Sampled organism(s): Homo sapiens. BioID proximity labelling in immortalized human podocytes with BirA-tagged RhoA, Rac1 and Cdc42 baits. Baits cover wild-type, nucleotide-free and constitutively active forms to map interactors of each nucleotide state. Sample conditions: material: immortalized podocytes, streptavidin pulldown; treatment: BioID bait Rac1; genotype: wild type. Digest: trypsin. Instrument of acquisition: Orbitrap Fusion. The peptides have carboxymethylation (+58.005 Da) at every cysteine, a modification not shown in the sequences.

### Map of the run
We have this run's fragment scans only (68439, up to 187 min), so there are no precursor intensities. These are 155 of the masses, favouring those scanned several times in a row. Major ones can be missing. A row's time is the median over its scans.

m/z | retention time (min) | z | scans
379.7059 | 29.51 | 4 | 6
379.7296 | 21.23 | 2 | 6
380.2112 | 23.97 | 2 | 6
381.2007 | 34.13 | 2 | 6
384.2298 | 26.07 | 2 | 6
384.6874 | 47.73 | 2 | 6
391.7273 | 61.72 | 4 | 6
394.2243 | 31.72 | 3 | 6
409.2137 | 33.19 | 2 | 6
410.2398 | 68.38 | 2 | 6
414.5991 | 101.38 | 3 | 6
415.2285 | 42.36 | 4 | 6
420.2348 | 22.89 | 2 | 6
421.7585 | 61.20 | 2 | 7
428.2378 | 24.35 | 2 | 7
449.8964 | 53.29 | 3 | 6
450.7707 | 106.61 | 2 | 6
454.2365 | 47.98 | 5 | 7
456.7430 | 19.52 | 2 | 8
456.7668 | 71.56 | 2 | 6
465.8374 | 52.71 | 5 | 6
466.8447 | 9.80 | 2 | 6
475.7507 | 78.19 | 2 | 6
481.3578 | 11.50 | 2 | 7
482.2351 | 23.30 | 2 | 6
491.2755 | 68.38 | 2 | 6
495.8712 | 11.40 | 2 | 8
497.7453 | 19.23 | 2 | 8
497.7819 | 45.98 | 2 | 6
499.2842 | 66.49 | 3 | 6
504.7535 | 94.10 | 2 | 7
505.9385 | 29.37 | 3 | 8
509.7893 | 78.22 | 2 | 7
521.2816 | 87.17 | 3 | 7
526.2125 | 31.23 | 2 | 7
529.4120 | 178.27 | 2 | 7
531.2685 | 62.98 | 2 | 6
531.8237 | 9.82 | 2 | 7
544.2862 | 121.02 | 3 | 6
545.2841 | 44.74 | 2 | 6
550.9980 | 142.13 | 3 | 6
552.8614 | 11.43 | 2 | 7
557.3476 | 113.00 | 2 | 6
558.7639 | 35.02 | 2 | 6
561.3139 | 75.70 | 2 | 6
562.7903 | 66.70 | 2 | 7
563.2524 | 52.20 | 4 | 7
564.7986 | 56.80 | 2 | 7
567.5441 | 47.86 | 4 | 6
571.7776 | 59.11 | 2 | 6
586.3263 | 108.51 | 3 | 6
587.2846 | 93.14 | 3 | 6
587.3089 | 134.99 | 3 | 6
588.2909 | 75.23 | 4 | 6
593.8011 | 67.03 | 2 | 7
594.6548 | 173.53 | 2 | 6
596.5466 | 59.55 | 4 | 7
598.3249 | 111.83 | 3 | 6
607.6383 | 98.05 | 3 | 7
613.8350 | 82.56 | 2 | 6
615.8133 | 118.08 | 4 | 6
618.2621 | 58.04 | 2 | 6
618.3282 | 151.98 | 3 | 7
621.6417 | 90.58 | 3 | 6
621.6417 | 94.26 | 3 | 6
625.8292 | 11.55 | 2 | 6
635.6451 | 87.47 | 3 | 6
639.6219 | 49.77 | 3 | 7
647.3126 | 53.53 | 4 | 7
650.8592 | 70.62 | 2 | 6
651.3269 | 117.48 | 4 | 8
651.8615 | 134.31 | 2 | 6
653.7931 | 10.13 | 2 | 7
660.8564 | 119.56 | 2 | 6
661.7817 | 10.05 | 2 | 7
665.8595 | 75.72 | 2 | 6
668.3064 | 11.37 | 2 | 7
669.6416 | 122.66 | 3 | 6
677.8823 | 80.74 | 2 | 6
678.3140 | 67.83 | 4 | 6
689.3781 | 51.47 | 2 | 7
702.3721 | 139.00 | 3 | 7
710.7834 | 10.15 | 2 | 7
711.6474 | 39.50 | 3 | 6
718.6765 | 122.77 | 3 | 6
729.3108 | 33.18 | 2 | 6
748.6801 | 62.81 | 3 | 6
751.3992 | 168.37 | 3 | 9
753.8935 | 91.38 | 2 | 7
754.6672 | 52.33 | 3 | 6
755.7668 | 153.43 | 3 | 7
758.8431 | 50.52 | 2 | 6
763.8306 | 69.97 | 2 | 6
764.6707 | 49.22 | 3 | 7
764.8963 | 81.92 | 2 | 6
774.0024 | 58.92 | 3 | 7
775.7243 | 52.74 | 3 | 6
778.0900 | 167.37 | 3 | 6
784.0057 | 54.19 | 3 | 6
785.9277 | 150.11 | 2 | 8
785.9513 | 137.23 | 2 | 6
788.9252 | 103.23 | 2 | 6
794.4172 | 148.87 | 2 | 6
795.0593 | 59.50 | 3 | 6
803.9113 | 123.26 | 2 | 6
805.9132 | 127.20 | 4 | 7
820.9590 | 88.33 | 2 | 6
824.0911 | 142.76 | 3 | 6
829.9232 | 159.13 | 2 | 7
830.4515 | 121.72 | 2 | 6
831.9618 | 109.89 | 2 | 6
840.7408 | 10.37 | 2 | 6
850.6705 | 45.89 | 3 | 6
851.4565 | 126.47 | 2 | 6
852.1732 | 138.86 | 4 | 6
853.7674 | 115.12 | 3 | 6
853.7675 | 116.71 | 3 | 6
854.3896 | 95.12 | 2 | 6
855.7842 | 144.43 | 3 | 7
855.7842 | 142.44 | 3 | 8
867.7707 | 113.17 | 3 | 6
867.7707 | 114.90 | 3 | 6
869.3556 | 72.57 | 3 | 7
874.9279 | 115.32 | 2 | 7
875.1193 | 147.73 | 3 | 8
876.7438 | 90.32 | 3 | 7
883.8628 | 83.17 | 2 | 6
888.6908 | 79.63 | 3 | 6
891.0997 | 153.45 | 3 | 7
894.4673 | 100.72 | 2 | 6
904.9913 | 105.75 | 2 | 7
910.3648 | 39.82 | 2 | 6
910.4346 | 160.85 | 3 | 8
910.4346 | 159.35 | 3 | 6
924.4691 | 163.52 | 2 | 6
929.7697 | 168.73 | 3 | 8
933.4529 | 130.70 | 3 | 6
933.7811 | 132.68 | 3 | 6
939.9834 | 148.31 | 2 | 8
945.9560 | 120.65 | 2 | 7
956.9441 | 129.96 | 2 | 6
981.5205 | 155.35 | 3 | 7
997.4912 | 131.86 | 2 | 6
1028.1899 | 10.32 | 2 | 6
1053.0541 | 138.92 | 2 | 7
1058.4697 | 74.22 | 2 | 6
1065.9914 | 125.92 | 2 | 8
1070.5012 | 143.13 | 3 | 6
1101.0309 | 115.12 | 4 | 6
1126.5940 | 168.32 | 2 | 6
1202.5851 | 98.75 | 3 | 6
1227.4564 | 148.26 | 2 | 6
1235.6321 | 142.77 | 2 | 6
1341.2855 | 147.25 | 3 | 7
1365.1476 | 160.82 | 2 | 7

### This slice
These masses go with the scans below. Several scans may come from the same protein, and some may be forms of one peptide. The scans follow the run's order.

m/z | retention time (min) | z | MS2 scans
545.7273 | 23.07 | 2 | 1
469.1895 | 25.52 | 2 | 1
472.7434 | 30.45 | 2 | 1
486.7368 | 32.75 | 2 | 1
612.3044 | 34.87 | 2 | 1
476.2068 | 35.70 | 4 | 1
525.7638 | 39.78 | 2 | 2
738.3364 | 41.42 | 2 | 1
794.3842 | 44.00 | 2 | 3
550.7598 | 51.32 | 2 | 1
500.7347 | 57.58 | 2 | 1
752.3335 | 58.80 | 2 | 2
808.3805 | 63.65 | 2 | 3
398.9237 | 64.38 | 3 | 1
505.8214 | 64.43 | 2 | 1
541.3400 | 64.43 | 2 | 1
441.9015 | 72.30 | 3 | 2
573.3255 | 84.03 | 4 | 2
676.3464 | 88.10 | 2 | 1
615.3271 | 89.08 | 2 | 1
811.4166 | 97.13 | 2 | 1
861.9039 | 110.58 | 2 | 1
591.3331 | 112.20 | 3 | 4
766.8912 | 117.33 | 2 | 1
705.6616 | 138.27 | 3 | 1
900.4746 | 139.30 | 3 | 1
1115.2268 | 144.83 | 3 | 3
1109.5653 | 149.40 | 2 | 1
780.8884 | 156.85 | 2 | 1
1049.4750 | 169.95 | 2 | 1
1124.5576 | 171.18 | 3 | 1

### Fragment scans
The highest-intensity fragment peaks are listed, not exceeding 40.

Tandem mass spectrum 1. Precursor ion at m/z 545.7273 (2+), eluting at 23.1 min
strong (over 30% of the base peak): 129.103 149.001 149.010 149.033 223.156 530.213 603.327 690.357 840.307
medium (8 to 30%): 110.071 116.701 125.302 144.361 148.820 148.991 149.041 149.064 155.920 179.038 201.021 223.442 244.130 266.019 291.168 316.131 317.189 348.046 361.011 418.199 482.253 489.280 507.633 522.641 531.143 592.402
Rank 1: HIGTDCDSGK [60%]
Protein: Thrombomodulin (THBD, P07204), if the peptide is right
Identified fragments: 110.07 imm. H, 129.10 y1-18, 223.16 a2, 291.17 y3, 840.31 y8

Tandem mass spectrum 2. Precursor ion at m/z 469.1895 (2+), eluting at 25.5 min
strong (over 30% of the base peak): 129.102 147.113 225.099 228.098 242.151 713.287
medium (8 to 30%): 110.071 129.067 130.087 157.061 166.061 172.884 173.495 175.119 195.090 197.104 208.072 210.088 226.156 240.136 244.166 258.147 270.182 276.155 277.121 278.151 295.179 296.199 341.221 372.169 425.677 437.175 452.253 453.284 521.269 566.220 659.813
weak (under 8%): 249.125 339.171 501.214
Rank 1: SHFECEK [99%]
Protein: Tight junction protein 2 (TJP2, Q9UDY2)
Identified fragments: 110.07 imm. H, 129.10 y1-18, 130.09 y1-17, 147.11 y1, 197.10 a2, 225.10 b2, 258.15 y2-18, 276.16 y2, 372.17 b3, 425.68 y6^2, 437.18 y3, 501.21 b4, 566.22 y4, 713.29 y5

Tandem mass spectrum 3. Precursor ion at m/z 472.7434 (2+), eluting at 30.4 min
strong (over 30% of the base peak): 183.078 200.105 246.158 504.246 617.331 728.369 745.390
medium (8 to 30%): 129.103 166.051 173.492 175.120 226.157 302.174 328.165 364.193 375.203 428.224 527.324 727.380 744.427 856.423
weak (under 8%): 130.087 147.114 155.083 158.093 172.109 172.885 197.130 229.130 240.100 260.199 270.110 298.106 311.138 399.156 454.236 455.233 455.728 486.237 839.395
Rank 1: AQQLEEAR [99%]
Protein: Targeting protein for Xklp2 (TPX2, Q9ULW0)
Identified fragments: 158.09 y1-17, 172.11 a2, 175.12 y1, 183.08 b2-17, 200.11 b2, 229.13 y2-17, 246.16 y2, 311.14 b3-17, 328.17 b3, 364.19 y6-18^2, 375.20 y3, 428.22 y7-18^2, 486.24 y4-18, 504.25 y4, 617.33 y5, 727.38 y6-18, 728.37 y6-17, 745.39 y6, 856.42 y7-17

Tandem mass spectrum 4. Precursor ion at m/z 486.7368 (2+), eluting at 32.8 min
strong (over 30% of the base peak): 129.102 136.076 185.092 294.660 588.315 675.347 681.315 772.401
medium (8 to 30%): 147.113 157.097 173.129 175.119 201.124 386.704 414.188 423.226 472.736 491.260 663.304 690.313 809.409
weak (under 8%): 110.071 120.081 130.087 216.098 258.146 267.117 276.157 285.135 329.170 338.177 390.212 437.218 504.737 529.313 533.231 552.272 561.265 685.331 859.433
Rank 1: YKEEFEK [99%]
Protein: LIM and SH3 domain protein 1 (LASP1, Q14847)
Identified fragments: 120.08 imm. F, 129.10 y1-18, 130.09 y1-17, 136.08 imm. Y, 147.11 y1, 258.15 y2-18, 267.12 b4-17^2, 276.16 y2, 423.23 y3, 533.23 b4-17, 552.27 y4, 663.30 y5-18, 681.32 y5, 809.41 y6

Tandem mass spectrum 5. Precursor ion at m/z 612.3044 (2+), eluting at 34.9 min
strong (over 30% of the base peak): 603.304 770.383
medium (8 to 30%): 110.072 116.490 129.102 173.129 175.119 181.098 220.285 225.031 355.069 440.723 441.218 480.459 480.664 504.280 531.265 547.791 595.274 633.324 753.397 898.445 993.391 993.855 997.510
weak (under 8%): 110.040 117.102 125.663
Rank 1: EPVQHEESIR [99%]
Protein: Tight junction protein 2 (TJP2, Q9UDY2)
Identified fragments: 110.07 imm. H, 175.12 y1, 440.72 y7-18^2, 504.28 y4, 547.79 y9^2, 603.30 precursor-18^2, 633.32 y5, 770.38 y6, 898.45 y7, 997.51 y8

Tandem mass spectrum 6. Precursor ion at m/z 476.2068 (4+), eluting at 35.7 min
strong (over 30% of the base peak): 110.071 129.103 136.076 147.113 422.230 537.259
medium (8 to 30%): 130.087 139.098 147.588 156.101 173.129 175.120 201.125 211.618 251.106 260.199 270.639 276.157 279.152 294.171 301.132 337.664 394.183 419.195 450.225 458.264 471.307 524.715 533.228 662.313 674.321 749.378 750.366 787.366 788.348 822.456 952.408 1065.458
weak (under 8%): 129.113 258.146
Rank 1: RHQYSDYDYHSSSEK [99%]
Protein: Tight junction protein 2 (TJP2, Q9UDY2)
Identified fragments: 110.07 imm. H, 129.10 y1-18, 129.11 a1, 130.09 y1-17, 136.08 imm. Y, 147.11 y1, 147.59 b2^2, 211.62 b3^2, 251.11 int. YS, 258.15 y2-18, 276.16 y2, 294.17 b2, 301.13 int. YH, 337.66 y6^2, 394.18 b6^2, 419.20 y7^2, 422.23 b3, 450.23 y4, 524.72 b8-17^2, 533.23 b8^2, 537.26 y5, 674.32 y6, 787.37 b6, 952.41 y8, 1065.46 b8

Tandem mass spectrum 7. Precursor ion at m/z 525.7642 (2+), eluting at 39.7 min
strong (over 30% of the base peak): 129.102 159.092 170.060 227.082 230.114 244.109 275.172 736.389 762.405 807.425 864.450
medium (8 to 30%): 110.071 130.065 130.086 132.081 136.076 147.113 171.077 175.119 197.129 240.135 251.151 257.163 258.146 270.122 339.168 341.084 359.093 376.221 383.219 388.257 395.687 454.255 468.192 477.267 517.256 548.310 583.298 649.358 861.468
Rank 1: WGASTATTQK [99%]
Protein: Apoptotic chromatin condensation inducer in the nucleus (ACIN1, Q9UKV3)
Identified fragments: 129.10 y1-18, 130.09 y1-17, 147.11 y1, 159.09 imm. W, 230.11 int. TQ, 244.11 b2, 257.16 y2-18, 258.15 y2-17, 275.17 y2, 376.22 y3, 477.27 y4, 517.26 precursor-17^2, 548.31 y5, 649.36 y6, 736.39 y7, 807.43 y8, 864.45 y9

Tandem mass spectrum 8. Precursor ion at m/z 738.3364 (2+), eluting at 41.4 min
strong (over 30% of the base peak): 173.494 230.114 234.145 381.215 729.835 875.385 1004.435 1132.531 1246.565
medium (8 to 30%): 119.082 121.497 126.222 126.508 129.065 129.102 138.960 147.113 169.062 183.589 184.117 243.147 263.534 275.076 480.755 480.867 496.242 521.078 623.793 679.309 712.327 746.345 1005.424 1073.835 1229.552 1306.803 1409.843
Rank 1: TQNKEESYDFSK [99%]
Protein: Tight junction protein 2 (TJP2, Q9UDY2)
Identified fragments: 129.10 y1-18, 147.11 y1, 230.11 b2, 234.15 y2, 243.15 int. NK, 381.22 y3, 496.24 y4, 623.79 y10^2, 679.31 y11-17^2, 712.33 b6-18, 729.84 precursor-17^2, 746.35 y6, 875.39 y7, 1004.44 y8, 1132.53 y9, 1229.55 y10-17, 1246.57 y10

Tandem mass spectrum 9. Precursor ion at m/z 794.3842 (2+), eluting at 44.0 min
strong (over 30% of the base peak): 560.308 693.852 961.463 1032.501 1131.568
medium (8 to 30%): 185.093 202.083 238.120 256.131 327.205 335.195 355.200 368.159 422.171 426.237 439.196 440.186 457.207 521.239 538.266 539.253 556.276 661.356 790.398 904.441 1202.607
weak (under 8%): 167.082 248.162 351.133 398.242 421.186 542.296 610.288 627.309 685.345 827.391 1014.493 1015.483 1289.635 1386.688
Rank 1: SNPSAVAGNETPGASTK [99%]
Protein: Tight junction protein 2 (TJP2, Q9UDY2)
Identified fragments: 167.08 int. PS-18, 185.09 int. PS, 202.08 b2, 238.12 int. PSA-18, 248.16 y2, 256.13 int. PSA, 335.20 y3, 355.20 int. PSAV, 368.16 b4-18, 426.24 int. PSAVA, 439.20 b5-18, 457.21 b5, 538.27 b6-18, 539.25 b6-17, 542.30 y6-18, 556.28 b6, 560.31 y6, 610.29 b7-17, 627.31 b7, 661.36 y7, 693.85 y15^2, 790.40 y8, 904.44 y9, 961.46 y10, 1014.49 y11-18, 1015.48 y11-17, 1032.50 y11, 1131.57 y12, 1202.61 y13, 1289.64 y14, 1386.69 y15

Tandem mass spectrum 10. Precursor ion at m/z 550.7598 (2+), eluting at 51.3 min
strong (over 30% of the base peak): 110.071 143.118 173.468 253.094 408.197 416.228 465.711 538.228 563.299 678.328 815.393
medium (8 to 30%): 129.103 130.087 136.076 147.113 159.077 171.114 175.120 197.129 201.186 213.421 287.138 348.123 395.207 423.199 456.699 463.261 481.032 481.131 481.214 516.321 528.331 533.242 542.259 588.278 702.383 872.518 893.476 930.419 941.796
Rank 1: GLDHDFGPSR [99%]
Protein: Tight junction protein 2 (TJP2, Q9UDY2)
Identified fragments: 110.07 imm. H, 143.12 a2, 171.11 b2, 175.12 y1, 253.09 int. DH, 395.21 a4, 408.20 y7^2, 416.23 y4, 423.20 b4, 465.71 y8^2, 538.23 b5, 563.30 y5, 678.33 y6, 815.39 y7, 930.42 y8

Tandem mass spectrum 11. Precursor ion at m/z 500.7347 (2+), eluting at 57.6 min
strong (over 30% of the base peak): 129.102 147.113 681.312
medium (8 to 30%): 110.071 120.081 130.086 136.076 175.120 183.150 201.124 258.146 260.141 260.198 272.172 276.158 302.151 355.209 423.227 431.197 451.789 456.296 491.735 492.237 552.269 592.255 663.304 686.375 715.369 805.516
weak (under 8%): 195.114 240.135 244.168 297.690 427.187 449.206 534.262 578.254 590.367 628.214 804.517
Relative to scan 4, the neutral mass is about 28.00 Da heavier. Recurring here: that scan's y1, y2, y3, y4 and y5.
Rank 1: [Formyl]-YKEEFEK [90%]
Protein: LIM and SH3 domain protein 1 (LASP1, Q14847)
Identified fragments: 120.08 imm. F, 129.10 y1-18, 130.09 y1-17, 136.08 imm. Y, 147.11 y1, 258.15 y2-18, 276.16 y2, 302.15 b2-18, 423.23 y3, 431.20 b3-18, 449.21 b3, 491.74 precursor-18^2, 534.26 y4-18, 552.27 y4, 578.25 b4, 663.30 y5-18, 681.31 y5

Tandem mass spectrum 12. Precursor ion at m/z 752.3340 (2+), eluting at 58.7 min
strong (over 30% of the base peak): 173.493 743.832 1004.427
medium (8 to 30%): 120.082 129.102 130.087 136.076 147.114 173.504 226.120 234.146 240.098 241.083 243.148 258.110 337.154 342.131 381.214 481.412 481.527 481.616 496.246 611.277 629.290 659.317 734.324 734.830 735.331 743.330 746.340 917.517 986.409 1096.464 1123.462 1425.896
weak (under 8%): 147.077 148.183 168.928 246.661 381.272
Relative to scan 8, the neutral mass is about 28.00 Da heavier. Recurring here: that scan's y1, y2, y3, y4, y6 and y8. Shifted by that mass: that scan's b2 to 258.11.
Rank 1: [Formyl]-TQNKEESYDFSK [90%]
Protein: Tight junction protein 2 (TJP2, Q9UDY2)
Identified fragments: 120.08 imm. F, 129.10 y1-18, 130.09 y1-17, 136.08 imm. Y, 147.11 y1, 234.15 y2, 240.10 b2-18, 241.08 b2-17, 243.15 int. NK, 258.11 b2, 381.21 y3, 496.25 y4, 611.28 b5-18, 629.29 b5, 743.33 precursor-18^2, 743.83 precursor-17^2, 746.34 y6, 986.41 y8-18, 1004.43 y8, 1123.46 b9

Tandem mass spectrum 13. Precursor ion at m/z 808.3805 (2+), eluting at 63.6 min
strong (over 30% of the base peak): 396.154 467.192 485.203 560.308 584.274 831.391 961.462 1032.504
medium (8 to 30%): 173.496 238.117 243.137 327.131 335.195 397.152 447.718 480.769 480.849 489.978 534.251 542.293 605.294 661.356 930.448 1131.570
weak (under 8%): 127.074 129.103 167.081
Rank 1: [Formyl]-SNPSAVAGNETPGASTK [40%]
Protein: Tight junction protein 2 (TJP2, Q9UDY2), if the peptide is right
Identified fragments: 129.10 y1-18, 327.13 b3, 335.20 y3, 396.15 b4-18, 467.19 b5-18, 485.20 b5, 542.29 y6-18, 560.31 y6, 584.27 b6, 661.36 y7, 961.46 y10, 1032.50 y11, 1131.57 y12

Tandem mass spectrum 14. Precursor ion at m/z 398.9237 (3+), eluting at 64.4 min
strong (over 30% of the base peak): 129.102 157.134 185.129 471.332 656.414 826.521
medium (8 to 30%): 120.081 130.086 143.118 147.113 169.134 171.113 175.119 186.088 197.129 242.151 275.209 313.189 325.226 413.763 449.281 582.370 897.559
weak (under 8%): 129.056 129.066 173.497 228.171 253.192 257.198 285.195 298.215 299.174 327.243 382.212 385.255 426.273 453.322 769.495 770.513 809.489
Rank 1: LALAGIGQPVKK [99%]
Protein: Targeting protein for Xklp2 (TPX2, Q9ULW0)
Identified fragments: 129.07 int. AG, 129.10 y1-18, 130.09 y1-17, 143.12 int. GI-28, 147.11 y1, 157.13 a2, 169.13 int. PV-28, 171.11 int. GI, 185.13 b2, 186.09 int. GQ, 197.13 int. PV, 228.17 int. VK, 242.15 int. LAG, 257.20 y2-18, 275.21 y2, 298.22 b3, 299.17 int. IGQ, 313.19 int. ALAG, 325.23 int. PVK, 382.21 int. GQPV, 385.26 y7^2, 413.76 y8^2, 426.27 b5, 449.28 y9^2, 453.32 y4-18, 471.33 y4, 582.37 y5-17, 656.41 y6, 769.50 y7, 809.49 y8-17, 826.52 y8, 897.56 y9

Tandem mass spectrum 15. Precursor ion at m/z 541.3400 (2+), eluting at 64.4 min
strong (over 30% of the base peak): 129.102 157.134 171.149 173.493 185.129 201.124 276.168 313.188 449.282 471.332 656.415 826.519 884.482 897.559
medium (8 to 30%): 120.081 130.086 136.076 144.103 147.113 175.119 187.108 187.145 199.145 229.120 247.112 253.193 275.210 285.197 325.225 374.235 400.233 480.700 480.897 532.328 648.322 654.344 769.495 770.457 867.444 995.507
Relative to scan 14, the neutral mass is about 113.08 Da lighter. Recurring here: scan 14's y1, y2, y4, y6, y7, y8, y9 and y9^2. Shifted by that mass: scan 14's b3 to 185.13 (b2 here), b5 to 313.19 (b4 here).
Rank 1: ALAGIGQPVKK [99%]
Protein: Targeting protein for Xklp2 (TPX2, Q9ULW0)
Identified fragments: 129.10 y1-18, 130.09 y1-17, 147.11 y1, 157.13 a2, 185.13 b2, 275.21 y2, 313.19 b4, 325.23 int. PVK, 449.28 y9^2, 471.33 y4, 656.42 y6, 769.50 y7, 826.52 y8, 897.56 y9

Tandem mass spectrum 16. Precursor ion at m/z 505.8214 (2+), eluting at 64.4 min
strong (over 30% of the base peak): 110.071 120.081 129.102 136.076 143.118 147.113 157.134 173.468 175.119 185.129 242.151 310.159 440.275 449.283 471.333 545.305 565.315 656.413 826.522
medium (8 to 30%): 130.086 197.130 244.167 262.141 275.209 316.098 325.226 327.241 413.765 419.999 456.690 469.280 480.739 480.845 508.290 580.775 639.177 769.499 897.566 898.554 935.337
Compared with scan 15, the neutral mass is about 71.04 Da lighter. Shared peaks include that scan's y1, y2, y4, y6, y7, y8, y9 and y9^2. Shifted by that mass: that scan's b4 to 242.15 (b3 here).
Rank 1: LAGIGQPVKK [99%]
Protein: Targeting protein for Xklp2 (TPX2, Q9ULW0)
Identified fragments: 129.10 y1-18, 130.09 y1-17, 147.11 y1, 157.13 a2, 185.13 b2, 197.13 int. PV, 242.15 b3, 275.21 y2, 325.23 int. PVK, 413.77 y8^2, 449.28 y9^2, 471.33 y4, 656.41 y6, 769.50 y7, 826.52 y8, 897.57 y9

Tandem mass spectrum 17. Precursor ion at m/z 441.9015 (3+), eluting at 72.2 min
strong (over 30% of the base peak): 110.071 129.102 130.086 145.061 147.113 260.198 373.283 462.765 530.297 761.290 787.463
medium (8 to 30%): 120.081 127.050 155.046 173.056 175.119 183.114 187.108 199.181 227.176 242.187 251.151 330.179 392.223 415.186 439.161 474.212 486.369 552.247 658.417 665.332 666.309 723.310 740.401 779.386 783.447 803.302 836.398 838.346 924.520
Rank 1: DGNLHEGDIILK [99%]
Protein: Tight junction protein 2 (TJP2, Q9UDY2)
Identified fragments: 110.07 imm. H, 129.10 y1-18, 130.09 y1-17, 145.06 a2, 147.11 y1, 155.05 b2-18, 173.06 b2, 199.18 int. II-28, 227.18 int. II, 242.19 y2-18, 251.15 int. LH, 260.20 y2, 373.28 y3, 415.19 int. EGDI, 439.16 int. HEGD, 462.77 y8^2, 486.37 y4, 658.42 y6, 723.31 b7, 787.46 y7, 838.35 b8, 924.52 y8

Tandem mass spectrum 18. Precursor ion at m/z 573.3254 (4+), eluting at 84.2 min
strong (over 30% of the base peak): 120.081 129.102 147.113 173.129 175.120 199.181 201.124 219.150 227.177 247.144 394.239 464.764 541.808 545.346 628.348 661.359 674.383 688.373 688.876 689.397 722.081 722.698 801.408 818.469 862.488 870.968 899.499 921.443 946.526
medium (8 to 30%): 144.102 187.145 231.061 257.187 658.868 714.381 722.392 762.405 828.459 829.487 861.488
Rank 1: KPPVKPPTEPIGFDLEIEKR [90%]
Protein: Targeting protein for Xklp2 (TPX2, Q9ULW0)
Identified fragments: 120.08 imm. F, 175.12 y1, 394.24 y6^2, 545.35 y4, 658.87 y11^2, 674.38 y5, 714.38 y12-18^2, 870.97 y15^2

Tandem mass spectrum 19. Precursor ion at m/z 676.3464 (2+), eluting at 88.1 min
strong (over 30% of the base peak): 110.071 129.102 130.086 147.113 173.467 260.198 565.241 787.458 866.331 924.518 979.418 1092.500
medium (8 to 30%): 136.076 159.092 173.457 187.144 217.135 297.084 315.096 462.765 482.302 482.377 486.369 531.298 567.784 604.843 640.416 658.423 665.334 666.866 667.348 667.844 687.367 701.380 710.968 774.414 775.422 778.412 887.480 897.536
Relative to scan 17, this peptide measures about 28.00 Da heavier. The peaks in common include that scan's y1, y2, y4, y6, y7, y8 and y8^2. Shifted by that mass: that scan's b8 to 866.33.
Rank 1: [Formyl]-DGNLHEGDIILK [80%]
Protein: Tight junction protein 2 (TJP2, Q9UDY2), if the peptide is right
Identified fragments: 110.07 imm. H, 129.10 y1-18, 130.09 y1-17, 147.11 y1, 260.20 y2, 297.08 b3-18, 315.10 b3, 462.77 y8^2, 486.37 y4, 565.24 b5, 604.84 y11^2, 640.42 y6-18, 658.42 y6, 667.35 precursor-18^2, 667.84 precursor-17^2, 787.46 y7, 866.33 b8, 924.52 y8, 979.42 b9, 1092.50 b10

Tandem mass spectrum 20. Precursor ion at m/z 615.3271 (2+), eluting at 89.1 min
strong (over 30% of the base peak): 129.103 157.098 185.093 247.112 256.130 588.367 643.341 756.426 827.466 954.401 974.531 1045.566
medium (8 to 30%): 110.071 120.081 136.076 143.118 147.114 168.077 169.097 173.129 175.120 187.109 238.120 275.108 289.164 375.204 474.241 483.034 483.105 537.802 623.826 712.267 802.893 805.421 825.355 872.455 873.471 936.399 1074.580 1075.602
Rank 1: SPAFALK[Biotin]NR [90%]
Protein: Targeting protein for Xklp2 (TPX2, Q9ULW0)
Identified fragments: 120.08 imm. F, 157.10 a2, 169.10 int. PA, 175.12 y1, 185.09 b2, 238.12 b3-18, 256.13 b3, 289.16 y2, 474.24 b5, 643.34 y3, 756.43 y4, 827.47 y5, 974.53 y6, 1045.57 y7

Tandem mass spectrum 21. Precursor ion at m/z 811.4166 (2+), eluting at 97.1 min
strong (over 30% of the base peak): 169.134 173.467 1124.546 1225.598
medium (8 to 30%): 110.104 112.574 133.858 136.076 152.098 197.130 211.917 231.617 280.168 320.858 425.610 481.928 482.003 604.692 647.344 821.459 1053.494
Rank 1: LSPVTACAGQTLQFK [90%]
Protein: NHL repeat-containing protein 2 (NHLRC2, Q8NBF2)
Identified fragments: 280.17 b3-18, 821.46 y7, 1053.49 y9, 1124.55 y10, 1225.60 y11

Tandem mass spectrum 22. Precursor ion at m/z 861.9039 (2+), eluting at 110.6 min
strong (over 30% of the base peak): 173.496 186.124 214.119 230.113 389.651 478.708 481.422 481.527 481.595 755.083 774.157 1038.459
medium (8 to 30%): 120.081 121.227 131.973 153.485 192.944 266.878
Rank 1: NVTQIEPFCLETDR [60%]
Protein: Targeting protein for Xklp2 (TPX2, Q9ULW0), if the peptide is right
Identified fragments: 120.08 imm. F, 186.12 a2, 214.12 b2, 1038.46 y8

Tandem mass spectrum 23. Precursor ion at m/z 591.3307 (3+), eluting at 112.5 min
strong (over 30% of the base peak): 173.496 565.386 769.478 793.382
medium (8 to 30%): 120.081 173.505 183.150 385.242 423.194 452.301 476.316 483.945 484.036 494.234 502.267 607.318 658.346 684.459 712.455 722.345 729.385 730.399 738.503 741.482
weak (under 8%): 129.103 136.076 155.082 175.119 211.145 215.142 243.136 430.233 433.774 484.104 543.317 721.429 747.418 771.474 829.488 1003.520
Rank 1: RPVVLFGPIADIAM[Oxidation]EK [99%]
Protein: Tight junction protein 2 (TJP2, Q9UDY2)
Identified fragments: 120.08 imm. F, 129.10 y1-18, 155.08 int. GP, 183.15 int. PI-28, 211.15 int. PI, 385.24 b7^2, 423.19 y3, 430.23 y4-64, 452.30 b4, 494.23 y4, 502.27 y9^2, 543.32 y5-64, 565.39 b5, 607.32 y5, 658.35 y6-64, 684.46 a6, 712.46 b6, 722.35 y6, 729.39 y7-64, 741.48 a7, 769.48 b7, 793.38 y7, 1003.52 y9

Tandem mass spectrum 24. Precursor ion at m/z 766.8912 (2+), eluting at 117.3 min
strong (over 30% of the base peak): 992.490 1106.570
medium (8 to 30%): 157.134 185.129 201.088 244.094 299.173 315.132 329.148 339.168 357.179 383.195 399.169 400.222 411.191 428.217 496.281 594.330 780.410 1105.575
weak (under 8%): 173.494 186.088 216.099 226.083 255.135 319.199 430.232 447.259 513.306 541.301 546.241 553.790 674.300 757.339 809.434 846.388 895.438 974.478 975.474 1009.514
Rank 1: LANELPDWFQTAK [99%]
Protein: Tight junction protein 2 (TJP2, Q9UDY2)
Identified fragments: 157.13 a2, 185.13 b2, 186.09 int. AN, 216.10 int. NE-28, 226.08 int. NE-18, 244.09 int. NE, 299.17 b3, 315.13 int. ANE, 319.20 y3, 339.17 int. NEL-18, 357.18 int. NEL, 399.17 int. PDW, 400.22 a4, 411.19 b4-17, 428.22 b4, 430.23 y4-17, 447.26 y4, 513.31 a5, 541.30 b5, 546.24 int. PDWF, 594.33 y5, 674.30 int. PDWFQ, 780.41 y6, 895.44 y7, 974.48 y8-18, 975.47 y8-18 isotope, 992.49 y8, 1105.58 y9
Likely co-fragmented peptide: AEAGVPAEFSIWTR/2 at m/z 767.39, with 201.09 b2, 329.15 b4, 809.43 y6, 1009.51 y8, 1106.57 y9

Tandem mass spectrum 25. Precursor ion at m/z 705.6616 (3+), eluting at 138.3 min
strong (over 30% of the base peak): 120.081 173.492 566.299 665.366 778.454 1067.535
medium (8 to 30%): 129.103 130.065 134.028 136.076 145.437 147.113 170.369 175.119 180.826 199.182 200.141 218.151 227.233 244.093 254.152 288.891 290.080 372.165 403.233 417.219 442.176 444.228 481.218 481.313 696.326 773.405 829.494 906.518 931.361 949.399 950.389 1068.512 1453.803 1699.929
Rank 1: QFNSIEDDVCQLVYVER [99%]
Protein: BRCA1-associated protein (BRAP, Q7Z569)
Identified fragments: 120.08 imm. F, 136.08 imm. Y, 175.12 y1, 372.17 b3-18, 403.23 y3, 566.30 y4, 665.37 y5, 778.45 y6, 906.52 y7, 949.40 b8, 1067.54 y8

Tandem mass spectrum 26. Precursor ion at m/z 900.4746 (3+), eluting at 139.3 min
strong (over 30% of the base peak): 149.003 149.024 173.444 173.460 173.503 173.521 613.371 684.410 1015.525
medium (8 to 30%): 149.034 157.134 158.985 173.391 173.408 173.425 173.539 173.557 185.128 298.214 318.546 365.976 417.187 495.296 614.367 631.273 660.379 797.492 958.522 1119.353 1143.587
Rank 1: AILFSQPLQITDTQQGCIAPVELR [90%]
Protein: NHL repeat-containing protein 2 (NHLRC2, Q8NBF2)
Identified fragments: 157.13 a2, 185.13 b2, 298.21 b3, 613.37 y5, 660.38 b6, 684.41 y6, 797.49 y7, 958.52 y8, 1015.53 y9, 1143.59 y10

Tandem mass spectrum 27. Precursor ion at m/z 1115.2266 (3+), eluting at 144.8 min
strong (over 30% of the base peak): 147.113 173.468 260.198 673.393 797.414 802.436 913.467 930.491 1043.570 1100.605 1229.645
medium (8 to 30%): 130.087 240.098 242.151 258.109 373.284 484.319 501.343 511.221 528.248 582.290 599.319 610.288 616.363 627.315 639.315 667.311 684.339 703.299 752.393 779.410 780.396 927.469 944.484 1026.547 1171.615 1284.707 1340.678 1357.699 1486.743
Rank 1: LAGGNDVGIFVAGIQEGTSAEQEGLQEGDQILK [99%]
Protein: Tight junction protein 2 (TJP2, Q9UDY2)
Identified fragments: 130.09 y1-17, 147.11 y1, 240.10 int. QE-18, 242.15 b3, 258.11 int. QE, 260.20 y2, 373.28 y3, 484.32 y4-17, 501.34 y4, 511.22 b6-17, 528.25 b6, 599.32 a7, 610.29 b7-17, 616.36 y5, 627.32 b7, 667.31 b8-17, 673.39 y6, 684.34 b8, 779.41 b9-18, 780.40 b9-17, 797.41 b9, 802.44 y7, 913.47 y8-17, 927.47 b10-17, 930.49 y8, 944.48 b10, 1026.55 y9-17, 1043.57 b11, 1100.61 y10, 1171.62 b13, 1229.65 y11, 1284.71 b14, 1340.68 y12-17, 1357.70 y12, 1486.74 y13

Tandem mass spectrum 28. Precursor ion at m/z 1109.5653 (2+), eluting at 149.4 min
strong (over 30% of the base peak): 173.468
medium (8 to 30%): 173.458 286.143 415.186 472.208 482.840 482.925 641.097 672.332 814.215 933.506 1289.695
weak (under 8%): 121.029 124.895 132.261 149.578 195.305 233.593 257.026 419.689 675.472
Rank 1: [Formyl]-SVAEGLSGSLVQEPFQLATEK [35%]
Protein: Targeting protein for Xklp2 (TPX2, Q9ULW0), if the peptide is right
Identified fragments: 286.14 b3, 415.19 b4, 472.21 b5, 672.33 b7, 933.51 y8, 1289.70 y11

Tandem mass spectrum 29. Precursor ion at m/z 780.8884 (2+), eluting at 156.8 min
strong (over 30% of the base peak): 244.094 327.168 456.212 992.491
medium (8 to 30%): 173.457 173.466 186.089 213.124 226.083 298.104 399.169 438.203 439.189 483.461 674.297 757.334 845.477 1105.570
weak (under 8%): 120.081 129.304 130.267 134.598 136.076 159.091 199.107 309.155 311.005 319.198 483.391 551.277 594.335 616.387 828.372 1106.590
Relative to scan 24, this peptide measures about 27.99 Da heavier. Shared peaks include scan 24's y3, y5, y8 and y9. Moved by the same mass: that scan's b2 to 213.12, b3 to 327.17, b4 to 456.21.
Rank 1: [Formyl]-LANELPDWFQTAK [85%]
Protein: Tight junction protein 2 (TJP2, Q9UDY2)
Identified fragments: 120.08 imm. F, 159.09 imm. W, 186.09 int. AN, 213.12 b2, 226.08 int. NE-18, 244.09 int. NE, 309.16 b3-18, 319.20 y3, 327.17 b3, 399.17 int. PDW, 438.20 b4-18, 439.19 b4-17, 456.21 b4, 551.28 b5-18, 594.34 y5, 674.30 int. PDWFQ, 992.49 y8, 1105.57 y9

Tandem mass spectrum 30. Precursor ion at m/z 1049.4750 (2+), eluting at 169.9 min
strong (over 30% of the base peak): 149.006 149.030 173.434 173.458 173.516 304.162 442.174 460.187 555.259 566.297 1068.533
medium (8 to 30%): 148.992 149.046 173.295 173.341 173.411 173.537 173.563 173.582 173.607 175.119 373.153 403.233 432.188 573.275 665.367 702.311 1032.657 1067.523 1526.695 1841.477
Against scan 25, the neutral mass is about 17.03 Da lighter. The peaks in common include scan 25's y1, y3, y4, y5 and y8.
Rank 1: [Gln->pyro-Glu]-QFNSIEDDVCQLVYVER [99%]
Protein: BRCA1-associated protein (BRAP, Q7Z569)
Identified fragments: 175.12 y1, 304.16 y2, 373.15 b3, 403.23 y3, 432.19 a4, 442.17 b4-18, 460.19 b4, 555.26 b5-18, 566.30 y4, 573.28 b5, 665.37 y5, 702.31 b6, 1067.52 y8, 1068.53 y8 isotope

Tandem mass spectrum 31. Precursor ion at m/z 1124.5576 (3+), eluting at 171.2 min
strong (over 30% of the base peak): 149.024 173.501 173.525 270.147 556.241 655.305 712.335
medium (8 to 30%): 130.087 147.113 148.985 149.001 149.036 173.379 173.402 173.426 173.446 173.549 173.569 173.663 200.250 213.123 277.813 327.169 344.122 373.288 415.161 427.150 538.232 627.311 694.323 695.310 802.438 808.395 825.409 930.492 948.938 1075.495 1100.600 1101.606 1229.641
Rank 1: [Formyl]-LAGGNDVGIFVAGIQEGTSAEQEGLQEGDQILK [40%]
Protein: Tight junction protein 2 (TJP2, Q9UDY2), if the peptide is right
Identified fragments: 130.09 y1-17, 147.11 y1, 213.12 b2, 270.15 b3, 327.17 b4, 344.12 int. GGND, 373.29 y3, 538.23 b6-18, 556.24 b6, 627.31 a7, 655.31 b7, 694.32 b8-18, 695.31 b8-17, 712.34 b8, 802.44 y7, 808.40 b9-17, 825.41 b9, 930.49 y8, 1100.60 y10, 1101.61 y10 isotope, 1229.64 y11

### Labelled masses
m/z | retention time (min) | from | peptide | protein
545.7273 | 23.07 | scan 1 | HIGTDCDSGK (uncertain) | THBD, if the peptide is right
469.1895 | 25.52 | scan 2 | SHFECEK | TJP2
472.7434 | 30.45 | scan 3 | AQQLEEAR | TPX2
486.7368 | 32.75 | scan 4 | YKEEFEK | LASP1
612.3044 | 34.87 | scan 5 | EPVQHEESIR | TJP2
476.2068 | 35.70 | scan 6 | RHQYSDYDYHSSSEK | TJP2
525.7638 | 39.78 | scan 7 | WGASTATTQK | ACIN1
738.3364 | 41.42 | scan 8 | TQNKEESYDFSK | TJP2
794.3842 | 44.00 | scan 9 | SNPSAVAGNETPGASTK | TJP2
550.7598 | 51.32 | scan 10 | GLDHDFGPSR | TJP2
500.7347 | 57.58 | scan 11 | [Formyl]-YKEEFEK | LASP1
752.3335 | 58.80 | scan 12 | [Formyl]-TQNKEESYDFSK | TJP2
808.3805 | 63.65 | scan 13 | [Formyl]-SNPSAVAGNETPGASTK (only a guess) | TJP2, if the peptide is right
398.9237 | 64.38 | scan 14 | LALAGIGQPVKK | TPX2
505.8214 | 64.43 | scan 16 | LAGIGQPVKK | TPX2
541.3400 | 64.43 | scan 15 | ALAGIGQPVKK | TPX2
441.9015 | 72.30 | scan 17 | DGNLHEGDIILK | TJP2
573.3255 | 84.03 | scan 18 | KPPVKPPTEPIGFDLEIEKR | TPX2
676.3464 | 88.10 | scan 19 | [Formyl]-DGNLHEGDIILK (uncertain) | TJP2, if the peptide is right
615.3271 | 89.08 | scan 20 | SPAFALK[Biotin]NR | TPX2
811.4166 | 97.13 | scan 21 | LSPVTACAGQTLQFK | NHLRC2
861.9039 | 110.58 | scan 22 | NVTQIEPFCLETDR (uncertain) | TPX2, if the peptide is right
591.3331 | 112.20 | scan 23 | RPVVLFGPIADIAM[Oxidation]EK | TJP2
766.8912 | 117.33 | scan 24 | LANELPDWFQTAK | TJP2
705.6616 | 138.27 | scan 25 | QFNSIEDDVCQLVYVER | BRAP
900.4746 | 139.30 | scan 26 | AILFSQPLQITDTQQGCIAPVELR | NHLRC2
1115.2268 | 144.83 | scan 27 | LAGGNDVGIFVAGIQEGTSAEQEGLQEGDQILK | TJP2
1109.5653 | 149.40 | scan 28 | [Formyl]-SVAEGLSGSLVQEPFQLATEK (only a guess) | TPX2, if the peptide is right
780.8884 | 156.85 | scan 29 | [Formyl]-LANELPDWFQTAK | TJP2
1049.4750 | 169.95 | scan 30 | [Gln->pyro-Glu]-QFNSIEDDVCQLVYVER | BRAP
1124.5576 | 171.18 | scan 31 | [Formyl]-LAGGNDVGIFVAGIQEGTSAEQEGLQEGDQILK (only a guess) | TJP2, if the peptide is right

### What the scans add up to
- Scans 2, 5, 6, 8, 9, 10, 12, 17, 23, 24, 27 and 29: 10 peptides of Tight junction protein 2 (TJP2, Q9UDY2). These scans cover residues 224-233, 341-352, 420-434, 525-557, 611-617, 731-759, 954-963, 1000-1011 and 1017-1033 of its 1190 residues. Scans 13, 19 and 31 may belong here too.
- Scans 3, 14, 15, 16, 18 and 20: 6 peptides of Targeting protein for Xklp2 (TPX2, Q9ULW0). These scans cover residues 238-249, 421-440, 486-494 and 686-693 of its 747 residues. Scans 22 and 28 may belong here too.
- Scans 21 and 26: 2 peptides of NHL repeat-containing protein 2 (NHLRC2, Q8NBF2). These scans cover residues 603-617 and 700-723 of its 726 residues.